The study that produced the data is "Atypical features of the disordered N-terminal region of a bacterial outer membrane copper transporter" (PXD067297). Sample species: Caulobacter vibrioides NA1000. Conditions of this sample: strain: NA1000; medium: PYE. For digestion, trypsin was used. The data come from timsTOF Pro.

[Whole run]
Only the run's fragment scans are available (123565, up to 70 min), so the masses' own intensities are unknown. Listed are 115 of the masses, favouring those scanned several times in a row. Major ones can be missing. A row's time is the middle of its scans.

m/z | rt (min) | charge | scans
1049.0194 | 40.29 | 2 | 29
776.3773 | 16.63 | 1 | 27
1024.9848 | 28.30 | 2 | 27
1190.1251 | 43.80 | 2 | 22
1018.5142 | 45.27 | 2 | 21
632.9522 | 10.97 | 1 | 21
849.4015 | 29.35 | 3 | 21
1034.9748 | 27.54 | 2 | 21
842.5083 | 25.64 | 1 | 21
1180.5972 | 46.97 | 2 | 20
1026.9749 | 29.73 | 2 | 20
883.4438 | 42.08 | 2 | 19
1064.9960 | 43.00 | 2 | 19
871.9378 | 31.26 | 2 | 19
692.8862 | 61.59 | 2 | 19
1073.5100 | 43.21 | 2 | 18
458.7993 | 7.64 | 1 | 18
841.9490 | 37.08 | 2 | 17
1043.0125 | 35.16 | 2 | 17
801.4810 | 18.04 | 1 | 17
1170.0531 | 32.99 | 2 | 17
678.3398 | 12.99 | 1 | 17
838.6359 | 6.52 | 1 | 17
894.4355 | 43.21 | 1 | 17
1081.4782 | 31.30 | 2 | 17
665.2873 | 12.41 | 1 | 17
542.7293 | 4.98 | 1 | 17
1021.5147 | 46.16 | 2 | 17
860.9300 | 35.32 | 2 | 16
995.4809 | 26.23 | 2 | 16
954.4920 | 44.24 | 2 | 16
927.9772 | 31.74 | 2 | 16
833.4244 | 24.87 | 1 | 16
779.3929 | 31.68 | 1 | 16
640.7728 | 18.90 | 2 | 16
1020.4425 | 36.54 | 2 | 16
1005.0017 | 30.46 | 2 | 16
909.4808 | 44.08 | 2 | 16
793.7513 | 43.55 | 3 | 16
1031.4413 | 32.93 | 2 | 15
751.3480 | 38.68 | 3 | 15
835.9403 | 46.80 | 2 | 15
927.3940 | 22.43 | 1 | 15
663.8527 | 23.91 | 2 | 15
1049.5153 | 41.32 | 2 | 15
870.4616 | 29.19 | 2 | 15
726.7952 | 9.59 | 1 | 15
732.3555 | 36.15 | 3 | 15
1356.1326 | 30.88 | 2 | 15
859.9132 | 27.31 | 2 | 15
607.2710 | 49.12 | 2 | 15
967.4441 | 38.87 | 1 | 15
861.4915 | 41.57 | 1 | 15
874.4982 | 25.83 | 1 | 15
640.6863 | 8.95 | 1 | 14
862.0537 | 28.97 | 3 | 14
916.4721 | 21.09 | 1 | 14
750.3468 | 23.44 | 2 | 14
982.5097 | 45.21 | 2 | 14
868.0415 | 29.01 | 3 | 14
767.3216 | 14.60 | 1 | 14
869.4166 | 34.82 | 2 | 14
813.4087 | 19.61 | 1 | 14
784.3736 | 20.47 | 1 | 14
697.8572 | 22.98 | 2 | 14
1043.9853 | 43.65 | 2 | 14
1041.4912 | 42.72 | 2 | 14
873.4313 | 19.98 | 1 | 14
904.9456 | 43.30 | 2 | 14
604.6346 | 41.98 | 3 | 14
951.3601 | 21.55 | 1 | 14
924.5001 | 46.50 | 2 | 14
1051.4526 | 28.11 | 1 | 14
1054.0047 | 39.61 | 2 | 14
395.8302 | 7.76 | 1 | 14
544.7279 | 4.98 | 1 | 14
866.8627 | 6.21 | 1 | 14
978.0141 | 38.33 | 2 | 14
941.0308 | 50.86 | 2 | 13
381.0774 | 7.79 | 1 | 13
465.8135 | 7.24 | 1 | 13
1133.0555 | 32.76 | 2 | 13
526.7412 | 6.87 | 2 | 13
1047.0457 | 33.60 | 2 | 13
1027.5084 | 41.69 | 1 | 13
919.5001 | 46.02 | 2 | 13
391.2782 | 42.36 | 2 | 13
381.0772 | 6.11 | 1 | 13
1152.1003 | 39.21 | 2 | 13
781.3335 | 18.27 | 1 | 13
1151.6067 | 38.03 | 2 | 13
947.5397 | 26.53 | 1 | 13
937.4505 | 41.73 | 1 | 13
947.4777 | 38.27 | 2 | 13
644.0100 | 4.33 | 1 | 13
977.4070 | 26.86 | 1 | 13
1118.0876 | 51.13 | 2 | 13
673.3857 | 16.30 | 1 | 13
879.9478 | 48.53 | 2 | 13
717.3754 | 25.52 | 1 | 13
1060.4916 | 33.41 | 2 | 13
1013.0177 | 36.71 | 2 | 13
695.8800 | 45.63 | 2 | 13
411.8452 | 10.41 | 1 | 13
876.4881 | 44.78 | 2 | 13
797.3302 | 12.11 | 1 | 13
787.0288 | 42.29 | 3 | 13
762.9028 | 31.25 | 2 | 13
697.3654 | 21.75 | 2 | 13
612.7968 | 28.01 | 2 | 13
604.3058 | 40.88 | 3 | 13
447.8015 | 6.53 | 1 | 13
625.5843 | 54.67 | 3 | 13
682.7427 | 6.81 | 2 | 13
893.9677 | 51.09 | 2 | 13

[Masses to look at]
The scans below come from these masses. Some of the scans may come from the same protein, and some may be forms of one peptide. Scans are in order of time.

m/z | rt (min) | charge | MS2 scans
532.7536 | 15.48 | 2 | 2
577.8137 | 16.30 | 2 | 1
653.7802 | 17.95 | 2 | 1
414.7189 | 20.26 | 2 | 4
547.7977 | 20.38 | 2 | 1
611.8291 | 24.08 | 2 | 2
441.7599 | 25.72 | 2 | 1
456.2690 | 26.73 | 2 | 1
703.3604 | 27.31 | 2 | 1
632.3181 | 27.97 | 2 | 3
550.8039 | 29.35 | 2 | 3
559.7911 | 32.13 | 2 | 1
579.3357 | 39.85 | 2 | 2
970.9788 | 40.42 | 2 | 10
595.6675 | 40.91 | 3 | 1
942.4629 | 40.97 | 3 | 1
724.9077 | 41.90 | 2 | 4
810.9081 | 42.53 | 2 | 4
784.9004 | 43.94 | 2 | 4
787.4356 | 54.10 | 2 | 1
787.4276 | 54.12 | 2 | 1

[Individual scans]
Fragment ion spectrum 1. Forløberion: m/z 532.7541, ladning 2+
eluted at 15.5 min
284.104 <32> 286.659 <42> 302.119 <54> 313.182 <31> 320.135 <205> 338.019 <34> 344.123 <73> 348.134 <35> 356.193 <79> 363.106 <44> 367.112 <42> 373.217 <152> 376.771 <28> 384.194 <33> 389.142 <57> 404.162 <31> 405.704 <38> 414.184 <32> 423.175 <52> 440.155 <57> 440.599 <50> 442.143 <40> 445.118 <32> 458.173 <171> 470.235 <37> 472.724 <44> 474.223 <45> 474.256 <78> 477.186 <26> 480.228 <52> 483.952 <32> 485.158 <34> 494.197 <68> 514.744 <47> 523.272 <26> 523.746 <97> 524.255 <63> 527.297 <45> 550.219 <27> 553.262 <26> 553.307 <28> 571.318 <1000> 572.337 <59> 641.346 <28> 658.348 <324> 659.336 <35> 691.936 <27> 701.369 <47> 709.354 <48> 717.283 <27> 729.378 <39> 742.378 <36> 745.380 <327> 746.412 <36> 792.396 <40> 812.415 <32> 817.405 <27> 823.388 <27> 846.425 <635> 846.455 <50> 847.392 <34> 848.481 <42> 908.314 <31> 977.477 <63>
Top hit: SMTSSPTPTR [99%]
Ion assignments: 302.119 b3-H2O, 356.193 y3-NH3, 373.217 y3, 389.142 b4-H2O, 480.228 y9-H2O^2, 494.197 b5, 523.746 parent-H2O^2, 553.307 y5-H2O, 571.318 y5, 658.348 y6, 745.380 y7, 846.425 y8, 977.477 y9

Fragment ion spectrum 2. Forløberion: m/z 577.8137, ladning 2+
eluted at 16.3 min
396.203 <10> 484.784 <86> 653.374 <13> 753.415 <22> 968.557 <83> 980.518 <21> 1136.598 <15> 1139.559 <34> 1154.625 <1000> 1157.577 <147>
Top hit: ADQAVRPIER [60%]
Ion assignments: 484.784 y8^2, 653.374 y5-NH3, 968.557 y8, 980.518 b9, 1154.625 parent

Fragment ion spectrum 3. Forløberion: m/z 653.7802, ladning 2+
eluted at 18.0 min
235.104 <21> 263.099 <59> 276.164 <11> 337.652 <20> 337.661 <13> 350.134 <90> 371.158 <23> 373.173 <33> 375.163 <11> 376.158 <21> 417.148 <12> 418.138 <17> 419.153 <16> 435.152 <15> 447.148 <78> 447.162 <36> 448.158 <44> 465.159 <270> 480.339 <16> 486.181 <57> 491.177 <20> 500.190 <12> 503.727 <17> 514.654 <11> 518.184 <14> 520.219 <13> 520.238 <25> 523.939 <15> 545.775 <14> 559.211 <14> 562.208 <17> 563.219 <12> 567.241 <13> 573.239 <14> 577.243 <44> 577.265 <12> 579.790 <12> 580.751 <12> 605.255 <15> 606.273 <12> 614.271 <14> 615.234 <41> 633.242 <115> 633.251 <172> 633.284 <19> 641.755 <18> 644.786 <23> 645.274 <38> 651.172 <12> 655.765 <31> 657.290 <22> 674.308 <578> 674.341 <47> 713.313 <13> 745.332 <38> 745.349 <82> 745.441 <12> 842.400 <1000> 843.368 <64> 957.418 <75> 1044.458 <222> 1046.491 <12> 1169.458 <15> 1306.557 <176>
Top hit: FDSDPAPGDETR [99%]
Ion assignments: 235.104 a2, 263.099 b2, 276.164 y2, 337.661 y6^2, 350.134 b3, 371.158 internal SDPA, 373.173 y7^2, 447.148 b4-H2O, 465.159 b4, 520.238 y4, 562.208 b5, 567.241 internal PAPGDE, 577.265 y5, 605.255 a6, 615.234 b6-H2O, 633.251 b6, 644.786 parent-H2O^2, 645.274 parent-NH3^2, 657.290 y6-NH3, 674.308 y6, 745.349 y7, 842.400 y8, 957.418 y9, 1044.458 y10, 1306.557 parent

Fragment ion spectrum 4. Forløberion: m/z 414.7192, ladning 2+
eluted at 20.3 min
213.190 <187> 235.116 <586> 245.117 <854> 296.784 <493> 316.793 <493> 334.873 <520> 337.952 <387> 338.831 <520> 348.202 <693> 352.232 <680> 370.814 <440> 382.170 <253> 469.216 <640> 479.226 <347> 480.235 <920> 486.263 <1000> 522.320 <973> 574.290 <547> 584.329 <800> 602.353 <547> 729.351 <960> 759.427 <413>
Top hit: VHLPHPE [95%]
Ion assignments: 245.117 y2, 348.202 internal HLP, 382.170 y3, 479.226 y4, 574.290 y5-H2O, 584.329 b5

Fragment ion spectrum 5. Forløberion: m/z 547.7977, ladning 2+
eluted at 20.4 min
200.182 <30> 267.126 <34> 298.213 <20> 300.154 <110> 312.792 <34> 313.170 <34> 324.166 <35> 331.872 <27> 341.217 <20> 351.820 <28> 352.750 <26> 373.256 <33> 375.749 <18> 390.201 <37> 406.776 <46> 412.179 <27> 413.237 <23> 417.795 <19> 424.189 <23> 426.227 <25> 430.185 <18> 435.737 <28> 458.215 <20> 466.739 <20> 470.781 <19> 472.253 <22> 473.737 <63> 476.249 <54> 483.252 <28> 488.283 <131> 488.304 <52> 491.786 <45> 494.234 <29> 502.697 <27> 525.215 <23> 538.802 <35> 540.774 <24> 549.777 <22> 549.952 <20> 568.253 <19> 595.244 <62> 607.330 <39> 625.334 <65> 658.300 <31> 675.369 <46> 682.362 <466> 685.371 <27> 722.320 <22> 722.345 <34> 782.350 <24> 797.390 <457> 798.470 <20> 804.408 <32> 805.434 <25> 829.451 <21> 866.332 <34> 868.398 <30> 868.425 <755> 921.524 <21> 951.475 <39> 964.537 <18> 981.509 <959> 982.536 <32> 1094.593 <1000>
Top hit: ILADGHDVVR [99%]
Ion assignments: 298.213 b3, 300.154 internal LAD, 313.170 y5^2, 373.256 y3, 413.237 b4, 488.283 y4, 682.362 y6, 722.345 b7, 797.390 y7, 868.425 y8, 981.509 y9, 1094.593 parent

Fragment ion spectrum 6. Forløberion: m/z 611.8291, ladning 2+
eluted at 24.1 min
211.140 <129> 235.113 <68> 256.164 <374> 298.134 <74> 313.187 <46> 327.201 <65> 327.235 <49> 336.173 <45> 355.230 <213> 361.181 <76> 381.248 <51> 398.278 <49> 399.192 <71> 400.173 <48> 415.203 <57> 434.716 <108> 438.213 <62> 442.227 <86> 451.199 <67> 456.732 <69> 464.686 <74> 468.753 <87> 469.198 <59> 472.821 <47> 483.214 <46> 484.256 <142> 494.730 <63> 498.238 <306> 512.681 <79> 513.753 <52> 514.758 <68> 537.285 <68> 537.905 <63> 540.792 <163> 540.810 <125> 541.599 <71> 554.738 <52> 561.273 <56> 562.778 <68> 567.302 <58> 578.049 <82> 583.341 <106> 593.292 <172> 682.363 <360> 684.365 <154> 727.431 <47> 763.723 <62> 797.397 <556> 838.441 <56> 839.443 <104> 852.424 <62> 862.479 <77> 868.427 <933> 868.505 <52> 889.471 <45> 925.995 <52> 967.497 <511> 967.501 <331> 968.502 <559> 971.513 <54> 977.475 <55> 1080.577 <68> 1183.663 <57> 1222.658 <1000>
Top hit: AALVADAIHGQ(deam)R [95%]
Ion assignments: 256.164 b3, 355.230 b4, 361.181 y3, 399.192 y7^2, 434.716 y8^2, 484.256 y9^2, 498.238 y4, 540.792 y10^2, 567.302 y11-H2O^2, 682.363 y6, 797.397 y7, 862.479 b9, 868.427 y8, 967.497 y9, 968.502 y9+i, 1080.577 y10, 1222.658 parent

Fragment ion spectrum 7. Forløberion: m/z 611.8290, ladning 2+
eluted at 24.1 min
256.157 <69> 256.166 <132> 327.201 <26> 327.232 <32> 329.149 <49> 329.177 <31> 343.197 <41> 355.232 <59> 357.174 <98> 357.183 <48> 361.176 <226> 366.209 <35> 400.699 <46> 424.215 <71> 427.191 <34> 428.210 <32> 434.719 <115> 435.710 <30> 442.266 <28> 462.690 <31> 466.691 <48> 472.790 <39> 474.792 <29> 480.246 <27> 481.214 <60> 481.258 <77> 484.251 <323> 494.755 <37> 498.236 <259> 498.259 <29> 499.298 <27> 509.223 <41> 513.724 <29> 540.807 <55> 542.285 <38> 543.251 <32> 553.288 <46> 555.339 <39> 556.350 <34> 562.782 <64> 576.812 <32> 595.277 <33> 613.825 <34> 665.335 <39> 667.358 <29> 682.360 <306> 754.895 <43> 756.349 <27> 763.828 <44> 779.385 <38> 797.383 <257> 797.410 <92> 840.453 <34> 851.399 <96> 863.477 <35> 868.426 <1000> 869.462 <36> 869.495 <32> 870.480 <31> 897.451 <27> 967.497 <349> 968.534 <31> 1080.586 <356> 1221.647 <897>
The same precursor as scan 6 and at about the same time. Shared peaks include that scan's y4, y6, y7, y8, y8^2, y9, y9^2 and y10.
Top hit: AALVADAIHGQ(deam)R [95%]
Ion assignments: 256.166 b3, 355.232 b4, 357.174 internal VADA, 434.719 y8^2, 481.214 y4-NH3, 484.251 y9^2, 498.236 y4, 665.335 y6-NH3, 682.360 y6, 779.385 y7-H2O, 797.383 y7, 851.399 y8-NH3, 868.426 y8, 967.497 y9, 1080.586 y10

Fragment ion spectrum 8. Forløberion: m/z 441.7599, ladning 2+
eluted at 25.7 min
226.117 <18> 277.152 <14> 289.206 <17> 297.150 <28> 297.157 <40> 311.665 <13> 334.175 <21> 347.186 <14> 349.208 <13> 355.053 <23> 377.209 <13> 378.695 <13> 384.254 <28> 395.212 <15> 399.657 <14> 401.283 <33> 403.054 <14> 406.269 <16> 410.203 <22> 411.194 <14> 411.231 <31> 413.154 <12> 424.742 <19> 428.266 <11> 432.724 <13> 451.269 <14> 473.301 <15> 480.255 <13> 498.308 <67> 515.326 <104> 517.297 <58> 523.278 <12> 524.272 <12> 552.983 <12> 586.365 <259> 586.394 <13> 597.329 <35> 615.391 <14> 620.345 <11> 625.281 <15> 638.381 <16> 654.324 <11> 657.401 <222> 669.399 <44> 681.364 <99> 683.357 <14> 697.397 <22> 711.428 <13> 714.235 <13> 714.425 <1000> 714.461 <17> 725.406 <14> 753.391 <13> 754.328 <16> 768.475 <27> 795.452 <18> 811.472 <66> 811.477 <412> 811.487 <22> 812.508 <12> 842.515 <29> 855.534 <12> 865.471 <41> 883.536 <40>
Top hit: APGAANLLR [99%]
Ion assignments: 226.117 b3, 297.157 b4, 349.208 y7-NH3^2, 384.254 y3-NH3, 401.283 y3, 498.308 y4-NH3, 515.326 y4, 586.365 y5, 657.401 y6, 697.397 y7-NH3, 714.425 y7, 811.477 y8

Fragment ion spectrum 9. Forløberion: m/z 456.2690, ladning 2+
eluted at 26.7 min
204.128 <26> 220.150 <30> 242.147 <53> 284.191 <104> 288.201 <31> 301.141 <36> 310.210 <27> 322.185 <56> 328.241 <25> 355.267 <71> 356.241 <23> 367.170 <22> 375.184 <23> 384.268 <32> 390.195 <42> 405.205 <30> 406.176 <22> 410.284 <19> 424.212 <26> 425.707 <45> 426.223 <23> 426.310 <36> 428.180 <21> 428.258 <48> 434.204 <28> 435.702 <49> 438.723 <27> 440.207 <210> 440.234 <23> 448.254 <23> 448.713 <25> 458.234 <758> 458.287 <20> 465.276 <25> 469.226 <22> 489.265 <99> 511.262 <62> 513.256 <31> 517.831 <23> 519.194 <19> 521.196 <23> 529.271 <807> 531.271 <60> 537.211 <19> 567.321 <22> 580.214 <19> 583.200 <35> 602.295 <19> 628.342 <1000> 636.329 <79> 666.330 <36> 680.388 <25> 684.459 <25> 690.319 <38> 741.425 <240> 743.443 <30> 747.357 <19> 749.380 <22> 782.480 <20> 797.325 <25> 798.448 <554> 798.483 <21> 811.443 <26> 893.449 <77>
Top hit: LGLVAPGER [99%]
Ion assignments: 284.191 b3, 458.234 y4, 511.262 y5-H2O, 529.271 y5, 628.342 y6, 741.425 y7, 798.448 y8

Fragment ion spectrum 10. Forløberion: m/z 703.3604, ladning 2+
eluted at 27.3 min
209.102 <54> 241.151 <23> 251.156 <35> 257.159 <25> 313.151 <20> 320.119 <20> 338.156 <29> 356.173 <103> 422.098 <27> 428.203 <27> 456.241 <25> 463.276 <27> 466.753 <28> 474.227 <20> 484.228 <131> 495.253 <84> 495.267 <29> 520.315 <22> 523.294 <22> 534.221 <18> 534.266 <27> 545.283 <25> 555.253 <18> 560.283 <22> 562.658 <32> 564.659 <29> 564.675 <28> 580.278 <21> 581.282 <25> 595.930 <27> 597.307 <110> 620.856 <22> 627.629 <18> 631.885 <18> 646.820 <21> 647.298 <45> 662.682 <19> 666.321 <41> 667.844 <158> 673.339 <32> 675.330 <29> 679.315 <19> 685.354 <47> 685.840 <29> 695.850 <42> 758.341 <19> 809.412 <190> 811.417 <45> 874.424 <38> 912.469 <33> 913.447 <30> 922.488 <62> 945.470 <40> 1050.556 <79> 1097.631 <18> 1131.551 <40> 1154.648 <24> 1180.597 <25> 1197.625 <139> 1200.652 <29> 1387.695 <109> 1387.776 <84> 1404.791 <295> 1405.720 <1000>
Top hit: AHFQISNLGYQK [99%]
Ion assignments: 209.102 b2, 257.159 y2-H2O, 338.156 b3-H2O, 356.173 b3, 456.241 b8^2, 484.228 b4, 495.253 y4, 580.278 b5-NH3, 597.307 b5, 667.844 y11^2, 809.412 y7, 922.488 y8, 1050.556 y9, 1131.551 b10, 1180.597 y10-NH3, 1197.625 y10, 1405.720 parent

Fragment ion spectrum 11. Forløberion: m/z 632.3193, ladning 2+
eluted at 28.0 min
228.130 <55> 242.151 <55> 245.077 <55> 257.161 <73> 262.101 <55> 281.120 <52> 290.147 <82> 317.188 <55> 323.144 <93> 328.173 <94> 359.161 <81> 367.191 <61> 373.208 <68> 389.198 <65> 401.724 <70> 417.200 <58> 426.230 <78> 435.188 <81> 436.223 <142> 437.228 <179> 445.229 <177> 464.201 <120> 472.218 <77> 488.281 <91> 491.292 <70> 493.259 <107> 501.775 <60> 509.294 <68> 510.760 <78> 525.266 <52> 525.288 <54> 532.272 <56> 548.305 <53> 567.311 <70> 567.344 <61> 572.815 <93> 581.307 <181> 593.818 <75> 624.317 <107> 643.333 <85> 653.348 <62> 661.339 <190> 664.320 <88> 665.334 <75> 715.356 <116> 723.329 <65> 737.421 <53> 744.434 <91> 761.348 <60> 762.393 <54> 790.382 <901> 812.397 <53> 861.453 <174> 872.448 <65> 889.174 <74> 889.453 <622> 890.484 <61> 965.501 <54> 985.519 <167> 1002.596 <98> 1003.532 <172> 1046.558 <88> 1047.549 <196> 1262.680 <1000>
Top hit: HQGLPQEVLNE [99%]
Ion assignments: 245.077 y2-NH3, 262.101 y2, 323.144 b3, 436.223 b4, 445.229 b8^2, 493.259 b9-NH3^2, 501.775 b9^2, 567.311 internal PQEVL, 643.333 b6-H2O, 661.339 b6, 790.382 b7, 861.453 a8, 889.453 b8, 985.519 b9-NH3

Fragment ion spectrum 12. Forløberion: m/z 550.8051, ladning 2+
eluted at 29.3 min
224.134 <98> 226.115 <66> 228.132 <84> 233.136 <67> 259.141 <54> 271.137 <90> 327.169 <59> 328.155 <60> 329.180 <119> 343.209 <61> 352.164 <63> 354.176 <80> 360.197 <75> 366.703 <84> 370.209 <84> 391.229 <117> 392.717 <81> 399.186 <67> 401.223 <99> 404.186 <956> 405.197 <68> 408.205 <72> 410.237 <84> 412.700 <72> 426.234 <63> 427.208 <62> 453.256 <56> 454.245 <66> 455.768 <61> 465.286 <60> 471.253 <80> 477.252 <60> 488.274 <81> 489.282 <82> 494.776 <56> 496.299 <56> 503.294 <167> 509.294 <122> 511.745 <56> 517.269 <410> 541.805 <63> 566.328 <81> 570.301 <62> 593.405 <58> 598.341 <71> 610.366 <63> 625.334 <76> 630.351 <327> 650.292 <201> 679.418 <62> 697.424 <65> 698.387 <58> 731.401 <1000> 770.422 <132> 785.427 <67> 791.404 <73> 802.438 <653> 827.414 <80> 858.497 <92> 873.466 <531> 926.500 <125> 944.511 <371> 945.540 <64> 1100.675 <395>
Top hit: GVAAATILGDGR [99%]
Ion assignments: 228.132 b3, 370.209 b5, 392.717 y8-H2O^2, 404.186 y4, 471.253 b6, 517.269 y5, 541.805 parent-H2O^2, 566.328 b7-H2O, 630.351 y6, 679.418 b8-H2O, 697.424 b8, 731.401 y7, 802.438 y8, 873.466 y9, 926.500 b11, 944.511 y10

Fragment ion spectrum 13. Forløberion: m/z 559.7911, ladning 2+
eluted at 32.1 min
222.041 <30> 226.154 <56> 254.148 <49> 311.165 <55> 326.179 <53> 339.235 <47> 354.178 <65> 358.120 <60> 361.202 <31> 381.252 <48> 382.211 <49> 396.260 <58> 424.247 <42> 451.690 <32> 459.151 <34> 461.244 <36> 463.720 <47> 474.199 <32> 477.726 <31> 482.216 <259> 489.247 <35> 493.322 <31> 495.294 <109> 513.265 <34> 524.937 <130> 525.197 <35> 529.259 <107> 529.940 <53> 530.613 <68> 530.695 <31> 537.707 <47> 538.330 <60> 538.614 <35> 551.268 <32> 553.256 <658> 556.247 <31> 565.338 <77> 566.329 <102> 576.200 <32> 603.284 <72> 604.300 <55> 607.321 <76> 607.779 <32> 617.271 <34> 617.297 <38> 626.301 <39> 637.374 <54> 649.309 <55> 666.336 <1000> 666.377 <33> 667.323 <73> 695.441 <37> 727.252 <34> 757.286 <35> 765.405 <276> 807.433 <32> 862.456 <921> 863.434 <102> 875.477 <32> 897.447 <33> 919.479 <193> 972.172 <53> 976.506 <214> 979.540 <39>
Top hit: AAGGPVLAFC(cam)R [99%]
Ion assignments: 254.148 internal GPV, 326.179 a5, 354.178 b5, 381.252 internal PVLA, 482.216 y3, 538.330 a7, 553.256 y4, 566.329 b7, 637.374 b8, 649.309 y5-NH3, 666.336 y5, 765.405 y6, 862.456 y7, 919.479 y8, 976.506 y9

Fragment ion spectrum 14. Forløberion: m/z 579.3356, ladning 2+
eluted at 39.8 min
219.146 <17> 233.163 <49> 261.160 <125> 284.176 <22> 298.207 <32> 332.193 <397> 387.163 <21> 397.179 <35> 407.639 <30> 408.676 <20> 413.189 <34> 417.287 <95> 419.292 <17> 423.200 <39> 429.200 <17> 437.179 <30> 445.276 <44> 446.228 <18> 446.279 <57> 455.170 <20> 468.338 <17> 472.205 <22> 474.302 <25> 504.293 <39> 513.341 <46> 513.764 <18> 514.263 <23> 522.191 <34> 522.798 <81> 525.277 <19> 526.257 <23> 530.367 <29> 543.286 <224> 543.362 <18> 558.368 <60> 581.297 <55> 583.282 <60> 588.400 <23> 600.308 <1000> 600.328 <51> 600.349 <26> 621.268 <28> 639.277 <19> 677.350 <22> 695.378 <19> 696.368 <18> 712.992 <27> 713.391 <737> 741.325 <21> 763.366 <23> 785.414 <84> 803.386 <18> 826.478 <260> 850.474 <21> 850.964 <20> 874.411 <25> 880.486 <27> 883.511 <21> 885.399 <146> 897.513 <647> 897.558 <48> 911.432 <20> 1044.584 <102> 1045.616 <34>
Top hit: IFALLGPNGAGK [99%]
Ion assignments: 233.163 a2, 261.160 b2, 332.193 b3, 397.179 internal PNGAG, 417.287 a4, 445.276 b4, 446.228 y5, 522.798 y11^2, 526.257 y6-NH3, 530.367 a5, 543.286 y6, 558.368 b5, 583.282 y7-NH3, 600.308 y7, 696.368 y8-NH3, 713.391 y8, 826.478 b8, 880.486 y10-NH3, 883.511 b9, 897.513 y10, 1044.584 y11

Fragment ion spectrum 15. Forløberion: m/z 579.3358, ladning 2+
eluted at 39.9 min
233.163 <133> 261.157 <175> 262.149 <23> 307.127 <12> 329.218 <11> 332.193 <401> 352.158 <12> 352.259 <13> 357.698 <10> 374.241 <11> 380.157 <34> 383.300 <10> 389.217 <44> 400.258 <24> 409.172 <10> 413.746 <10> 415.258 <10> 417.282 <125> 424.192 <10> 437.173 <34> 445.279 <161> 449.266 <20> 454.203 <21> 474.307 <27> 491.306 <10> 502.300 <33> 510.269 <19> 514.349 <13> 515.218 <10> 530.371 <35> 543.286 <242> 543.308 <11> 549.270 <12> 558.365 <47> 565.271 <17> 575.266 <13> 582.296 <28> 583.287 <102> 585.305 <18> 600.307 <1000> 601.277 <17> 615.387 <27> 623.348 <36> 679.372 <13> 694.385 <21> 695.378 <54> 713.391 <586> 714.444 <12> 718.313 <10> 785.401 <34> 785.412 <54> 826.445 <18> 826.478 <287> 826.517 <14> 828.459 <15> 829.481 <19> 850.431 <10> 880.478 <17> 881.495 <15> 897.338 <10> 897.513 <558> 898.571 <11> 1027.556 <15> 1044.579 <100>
Same precursor as scan 14 and at about the same time. Recurring here: scan 14's b4, b5, b8, y6, y7, y8, y10 and y11.
Top hit: IFALLGPNGAGK [99%]
Ion assignments: 233.163 a2, 261.157 b2, 332.193 b3, 413.746 y9^2, 417.282 a4, 445.279 b4, 530.371 a5, 543.286 y6, 558.365 b5, 583.287 y7-NH3, 600.307 y7, 615.387 b6, 713.391 y8, 826.478 b8, 880.478 y10-NH3, 897.513 y10, 1027.556 y11-NH3, 1044.579 y11

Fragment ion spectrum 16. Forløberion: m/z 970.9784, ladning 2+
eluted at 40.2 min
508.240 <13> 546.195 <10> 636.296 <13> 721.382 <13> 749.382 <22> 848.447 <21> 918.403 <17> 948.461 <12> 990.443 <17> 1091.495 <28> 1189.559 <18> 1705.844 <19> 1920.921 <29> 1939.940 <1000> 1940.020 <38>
Top hit: AAFEAAGGPVLAFC(cam)RSGTR selected as M+3 [35%]
Ion assignments: nothing assigned

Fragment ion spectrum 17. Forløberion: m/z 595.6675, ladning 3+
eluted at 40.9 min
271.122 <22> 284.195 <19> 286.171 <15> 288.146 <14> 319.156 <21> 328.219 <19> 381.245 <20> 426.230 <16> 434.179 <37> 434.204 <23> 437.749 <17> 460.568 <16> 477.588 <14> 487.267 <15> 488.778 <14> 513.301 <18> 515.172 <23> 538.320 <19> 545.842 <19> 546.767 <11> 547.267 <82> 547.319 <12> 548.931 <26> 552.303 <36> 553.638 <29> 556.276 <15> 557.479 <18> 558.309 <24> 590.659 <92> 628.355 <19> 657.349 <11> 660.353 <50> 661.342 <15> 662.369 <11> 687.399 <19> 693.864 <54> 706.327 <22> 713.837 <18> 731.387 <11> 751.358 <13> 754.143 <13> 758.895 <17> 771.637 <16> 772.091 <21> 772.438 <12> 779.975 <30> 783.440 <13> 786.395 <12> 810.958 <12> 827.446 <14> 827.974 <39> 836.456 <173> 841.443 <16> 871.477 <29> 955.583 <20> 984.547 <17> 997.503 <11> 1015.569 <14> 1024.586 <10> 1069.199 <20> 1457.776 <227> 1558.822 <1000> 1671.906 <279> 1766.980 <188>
Top hit: ILTAMRPGATLLLDDGK [99%]
Ion assignments: 288.146 internal MR, 319.156 y3, 328.219 b3, 381.245 b4-H2O, 437.749 y8^2, 547.267 y5, 628.355 y12^2, 660.353 y6, 693.864 y13^2, 783.440 b7, 810.958 b16-H2O^2, 827.446 y16-H2O^2, 836.456 y16^2, 984.547 y10-H2O, 1457.776 y14, 1558.822 y15, 1671.906 y16

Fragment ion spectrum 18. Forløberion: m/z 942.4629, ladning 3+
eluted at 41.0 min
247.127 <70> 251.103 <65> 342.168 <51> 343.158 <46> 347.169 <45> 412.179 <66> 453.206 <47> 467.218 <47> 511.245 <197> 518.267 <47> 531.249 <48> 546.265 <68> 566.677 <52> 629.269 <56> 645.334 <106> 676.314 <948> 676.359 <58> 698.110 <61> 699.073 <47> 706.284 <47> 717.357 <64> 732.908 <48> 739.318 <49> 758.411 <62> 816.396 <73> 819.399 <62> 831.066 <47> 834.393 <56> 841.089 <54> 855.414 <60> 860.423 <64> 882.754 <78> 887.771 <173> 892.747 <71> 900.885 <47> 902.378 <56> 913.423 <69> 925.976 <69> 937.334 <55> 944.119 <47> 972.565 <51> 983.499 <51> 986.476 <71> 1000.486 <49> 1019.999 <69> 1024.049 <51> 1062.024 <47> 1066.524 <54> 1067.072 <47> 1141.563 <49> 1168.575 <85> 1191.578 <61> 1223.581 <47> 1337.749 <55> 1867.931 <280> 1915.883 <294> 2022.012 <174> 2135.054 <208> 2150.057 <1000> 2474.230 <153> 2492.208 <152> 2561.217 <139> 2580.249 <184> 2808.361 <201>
Top hit: AAAQGFVLVINNRPDGEDPGQPSSASVE [90%]
Ion assignments: 247.127 y2, 343.158 internal PSSA, 518.267 a6, 546.265 b6, 645.334 b7, 676.314 y7, 758.411 b8, 1066.524 b21-H2O^2, 1867.931 b18, 2022.012 b20, 2150.057 b21, 2492.208 b25, 2561.217 b26-H2O

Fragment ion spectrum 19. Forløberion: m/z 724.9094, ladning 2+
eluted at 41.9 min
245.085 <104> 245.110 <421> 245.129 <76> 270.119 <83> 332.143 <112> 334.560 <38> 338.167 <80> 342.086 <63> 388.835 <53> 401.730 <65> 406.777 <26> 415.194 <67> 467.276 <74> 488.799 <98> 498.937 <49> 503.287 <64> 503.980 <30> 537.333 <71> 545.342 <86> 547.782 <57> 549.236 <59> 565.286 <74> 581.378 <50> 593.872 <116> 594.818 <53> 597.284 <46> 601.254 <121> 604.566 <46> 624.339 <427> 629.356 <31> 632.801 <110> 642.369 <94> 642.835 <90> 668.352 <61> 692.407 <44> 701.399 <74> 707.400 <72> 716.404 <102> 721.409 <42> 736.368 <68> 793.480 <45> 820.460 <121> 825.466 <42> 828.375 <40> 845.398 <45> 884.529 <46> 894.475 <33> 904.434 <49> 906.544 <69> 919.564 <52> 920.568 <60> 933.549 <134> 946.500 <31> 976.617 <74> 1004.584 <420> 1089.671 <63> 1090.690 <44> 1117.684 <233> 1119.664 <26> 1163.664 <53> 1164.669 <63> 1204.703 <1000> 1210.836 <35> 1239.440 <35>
Top hit: ERPLQPVLALSPE [98%]
Ion assignments: 245.110 y2, 332.143 y3, 401.730 b7-H2O^2, 467.276 b8^2, 624.339 b5, 629.356 y6, 642.369 b12-H2O^2, 716.404 parent-NH3^2, 721.409 b6, 820.460 b7, 825.466 y8, 933.549 b8, 1004.584 b9, 1089.671 a10, 1117.684 b10, 1163.664 y11, 1164.669 y11+i, 1204.703 b11

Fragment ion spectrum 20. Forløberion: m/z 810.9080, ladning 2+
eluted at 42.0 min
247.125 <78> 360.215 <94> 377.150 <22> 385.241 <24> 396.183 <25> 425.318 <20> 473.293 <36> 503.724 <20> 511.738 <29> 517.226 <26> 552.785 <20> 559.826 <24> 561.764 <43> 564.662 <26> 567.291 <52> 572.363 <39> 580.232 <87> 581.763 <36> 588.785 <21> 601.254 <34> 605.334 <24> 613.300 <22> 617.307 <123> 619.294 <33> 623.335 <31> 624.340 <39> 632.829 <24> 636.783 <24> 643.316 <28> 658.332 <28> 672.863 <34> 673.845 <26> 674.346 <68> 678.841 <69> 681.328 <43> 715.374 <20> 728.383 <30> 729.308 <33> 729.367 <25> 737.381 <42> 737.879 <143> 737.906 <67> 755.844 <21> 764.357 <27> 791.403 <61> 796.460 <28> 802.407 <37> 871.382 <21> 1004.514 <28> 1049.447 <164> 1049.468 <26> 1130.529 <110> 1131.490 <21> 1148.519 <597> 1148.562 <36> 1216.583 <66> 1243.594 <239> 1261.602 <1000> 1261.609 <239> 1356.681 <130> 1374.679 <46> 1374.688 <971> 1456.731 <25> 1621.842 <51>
Top hit: EESPHPTDGVVLLVE [90%]
Ion assignments: 247.125 y2, 360.215 y3, 473.293 y4, 572.363 y5, 580.232 b5, 672.863 y13-H2O^2, 678.841 b13-H2O^2, 728.383 b14-H2O^2, 737.381 b14^2, 802.407 parent-NH3^2, 1049.447 b10, 1130.529 b11-H2O, 1148.519 b11, 1243.594 b12-H2O, 1261.609 b12, 1356.681 b13-H2O, 1374.688 b13

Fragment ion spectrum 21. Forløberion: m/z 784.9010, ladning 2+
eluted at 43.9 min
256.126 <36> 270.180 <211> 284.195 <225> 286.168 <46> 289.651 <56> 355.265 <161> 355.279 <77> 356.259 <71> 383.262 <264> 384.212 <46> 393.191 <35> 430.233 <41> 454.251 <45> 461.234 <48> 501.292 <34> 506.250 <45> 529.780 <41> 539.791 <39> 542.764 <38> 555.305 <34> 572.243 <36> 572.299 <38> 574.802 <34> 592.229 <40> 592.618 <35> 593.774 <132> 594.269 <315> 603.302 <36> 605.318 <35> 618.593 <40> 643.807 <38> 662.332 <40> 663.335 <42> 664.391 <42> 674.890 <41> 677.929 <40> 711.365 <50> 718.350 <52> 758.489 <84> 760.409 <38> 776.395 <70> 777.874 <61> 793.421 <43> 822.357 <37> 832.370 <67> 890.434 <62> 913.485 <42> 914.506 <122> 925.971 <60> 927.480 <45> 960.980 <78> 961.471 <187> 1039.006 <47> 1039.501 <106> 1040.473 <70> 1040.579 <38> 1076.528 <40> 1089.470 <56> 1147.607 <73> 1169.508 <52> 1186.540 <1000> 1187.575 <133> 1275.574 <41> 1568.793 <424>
Top hit: IGLVPQELHTDAFE [75%]
Ion assignments: 270.180 internal GLV, 284.195 b3, 355.265 a4, 383.262 b4, 593.774 y10^2, 711.365 b13^2, 776.395 parent-NH3^2, 832.370 y7, 1089.470 y9, 1169.508 y10-NH3, 1186.540 y10, 1568.793 parent

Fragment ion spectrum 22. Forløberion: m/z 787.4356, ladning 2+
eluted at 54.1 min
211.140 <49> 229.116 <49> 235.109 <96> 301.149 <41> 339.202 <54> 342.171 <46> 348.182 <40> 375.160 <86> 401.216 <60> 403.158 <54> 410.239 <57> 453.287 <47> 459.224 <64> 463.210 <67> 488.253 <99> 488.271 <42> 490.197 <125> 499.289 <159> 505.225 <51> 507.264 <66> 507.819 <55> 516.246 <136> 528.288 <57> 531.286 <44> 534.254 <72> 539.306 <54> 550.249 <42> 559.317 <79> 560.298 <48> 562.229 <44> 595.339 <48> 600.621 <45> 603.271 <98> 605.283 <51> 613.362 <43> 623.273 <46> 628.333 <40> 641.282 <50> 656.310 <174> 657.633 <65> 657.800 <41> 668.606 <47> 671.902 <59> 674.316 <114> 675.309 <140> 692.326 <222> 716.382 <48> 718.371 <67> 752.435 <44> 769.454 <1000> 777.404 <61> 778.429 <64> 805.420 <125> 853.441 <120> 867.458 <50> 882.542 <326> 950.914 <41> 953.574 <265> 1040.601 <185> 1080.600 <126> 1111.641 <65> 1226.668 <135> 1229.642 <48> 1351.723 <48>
Top hit: SFIDASAIPLAALER [99%]
Ion assignments: 229.116 internal ID, 235.109 b2, 463.210 b4, 516.246 b5-H2O, 534.254 b5, 559.317 y5, 595.339 internal PLAALE, 603.271 b6-H2O, 674.316 b7-H2O, 692.326 b7, 752.435 y7-NH3, 769.454 y7, 778.429 parent-H2O^2, 805.420 b8, 882.542 y8, 953.574 y9, 1040.601 y10, 1111.641 y11, 1226.668 y12

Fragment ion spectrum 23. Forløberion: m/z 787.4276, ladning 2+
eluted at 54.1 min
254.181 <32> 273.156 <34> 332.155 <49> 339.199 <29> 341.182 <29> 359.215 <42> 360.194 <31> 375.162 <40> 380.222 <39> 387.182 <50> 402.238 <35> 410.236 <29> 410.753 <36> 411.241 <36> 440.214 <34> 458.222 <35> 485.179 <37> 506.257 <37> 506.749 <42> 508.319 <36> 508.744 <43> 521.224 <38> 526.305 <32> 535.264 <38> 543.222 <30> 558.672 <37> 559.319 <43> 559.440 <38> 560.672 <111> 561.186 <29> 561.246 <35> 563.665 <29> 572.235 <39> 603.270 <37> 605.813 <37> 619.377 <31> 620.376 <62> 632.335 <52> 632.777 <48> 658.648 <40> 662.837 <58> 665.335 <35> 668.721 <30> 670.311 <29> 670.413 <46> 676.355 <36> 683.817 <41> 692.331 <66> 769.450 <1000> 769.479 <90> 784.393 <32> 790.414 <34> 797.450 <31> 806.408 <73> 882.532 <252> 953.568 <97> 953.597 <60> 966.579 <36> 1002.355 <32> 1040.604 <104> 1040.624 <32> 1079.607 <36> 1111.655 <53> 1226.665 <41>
Same precursor as scan 22 and at about the same time. Shared peaks include scan 22's b7, y5, y7, y8, y9, y10, y11 and y12.
Top hit: SFIDASAIPLAALER [99%]
Ion assignments: 387.182 internal IDAS, 559.319 y5, 603.270 b6-H2O, 692.331 b7, 769.450 y7, 882.532 y8, 953.568 y9, 1040.604 y10, 1111.655 y11, 1226.665 y12

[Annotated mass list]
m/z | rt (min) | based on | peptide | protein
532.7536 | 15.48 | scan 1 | SMTSSPTPTR | Pyruvate kinase (A0A0H3C915)
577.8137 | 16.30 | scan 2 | ADQAVRPIER (uncertain) | fdhD, if the peptide is right
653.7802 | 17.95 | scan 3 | FDSDPAPGDETR | Pyruvate kinase (A0A0H3C915)
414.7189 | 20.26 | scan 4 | VHLPHPE | Pyruvate kinase (A0A0H3C915)
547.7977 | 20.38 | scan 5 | ILADGHDVVR | ABC transporter ATP-binding protein (A0A0H3CCD9)
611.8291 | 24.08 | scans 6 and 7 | AALVADAIHGQ(deam)R | cheAI
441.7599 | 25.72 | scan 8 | APGAANLLR | Pyruvate kinase (A0A0H3C915)
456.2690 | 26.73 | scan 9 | LGLVAPGER | Pyruvate kinase (A0A0H3C915)
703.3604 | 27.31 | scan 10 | AHFQISNLGYQK | TonB-dependent receptor (A0A0H3C5V2)
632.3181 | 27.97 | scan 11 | HQGLPQEVLNE | CSN1S1 of Bos taurus, a contaminant
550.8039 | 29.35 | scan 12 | GVAAATILGDGR | cheAI
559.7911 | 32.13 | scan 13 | AAGGPVLAFC(cam)R | Phosphatase (A0A0H3C6T6)
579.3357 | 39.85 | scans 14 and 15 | IFALLGPNGAGK | ABC transporter ATP-binding protein (A0A0H3CCD9)
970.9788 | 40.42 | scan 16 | AAFEAAGGPVLAFC(cam)RSGTR selected as M+3 (only a guess) | Phosphatase (A0A0H3C6T6), if the peptide is right
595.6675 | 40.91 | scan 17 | ILTAMRPGATLLLDDGK | Pyruvate kinase (A0A0H3C915)
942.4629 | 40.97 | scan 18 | AAAQGFVLVINNRPDGEDPGQPSSASVE | Phosphatase (A0A0H3C6T6)
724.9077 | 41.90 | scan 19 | ERPLQPVLALSPE | Pyruvate kinase (A0A0H3C915)
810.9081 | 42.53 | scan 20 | EESPHPTDGVVLLVE | cheAI
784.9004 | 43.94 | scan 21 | IGLVPQELHTDAFE (uncertain) | ABC transporter ATP-binding protein (A0A0H3CCD9), if the peptide is right
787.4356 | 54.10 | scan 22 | SFIDASAIPLAALER | TonB-dependent receptor (A0A0H3C5V2)
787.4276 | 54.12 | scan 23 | SFIDASAIPLAALER | TonB-dependent receptor (A0A0H3C5V2)

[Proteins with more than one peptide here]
- Scans 1, 3, 4, 8, 9, 17 and 19: 7 peptides of Pyruvate kinase (CCNA_02130, A0A0H3C915). These scans cover residues 95-130, 280-289, 388-400, 438-446 and 457-465 of its 476 residues.
- Scans 5, 14 and 15: 2 peptides of ABC transporter ATP-binding protein (CCNA_03483, A0A0H3CCD9). These scans cover residues 39-50 and 68-77 of its 314 residues. Scan 21 may belong here too.
- Scans 6, 7, 12 and 20: 3 peptides of Chemotaxis protein CheA (cheAI, A0A0H3C5E9). These scans cover residues 671-685, 692-703 and 719-730 of its 762 residues.
- Scans 10, 22 and 23: 2 peptides of TonB-dependent receptor (CCNA_00615, A0A0H3C5V2). These scans cover residues 182-196 and 798-809 of its 972 residues.
- Scans 13 and 18: 2 peptides of Phosphatase (CCNA_00973, A0A0H3C6T6). These scans cover residues 25-52 and 85-95 of its 135 residues. Scan 16 may belong here too.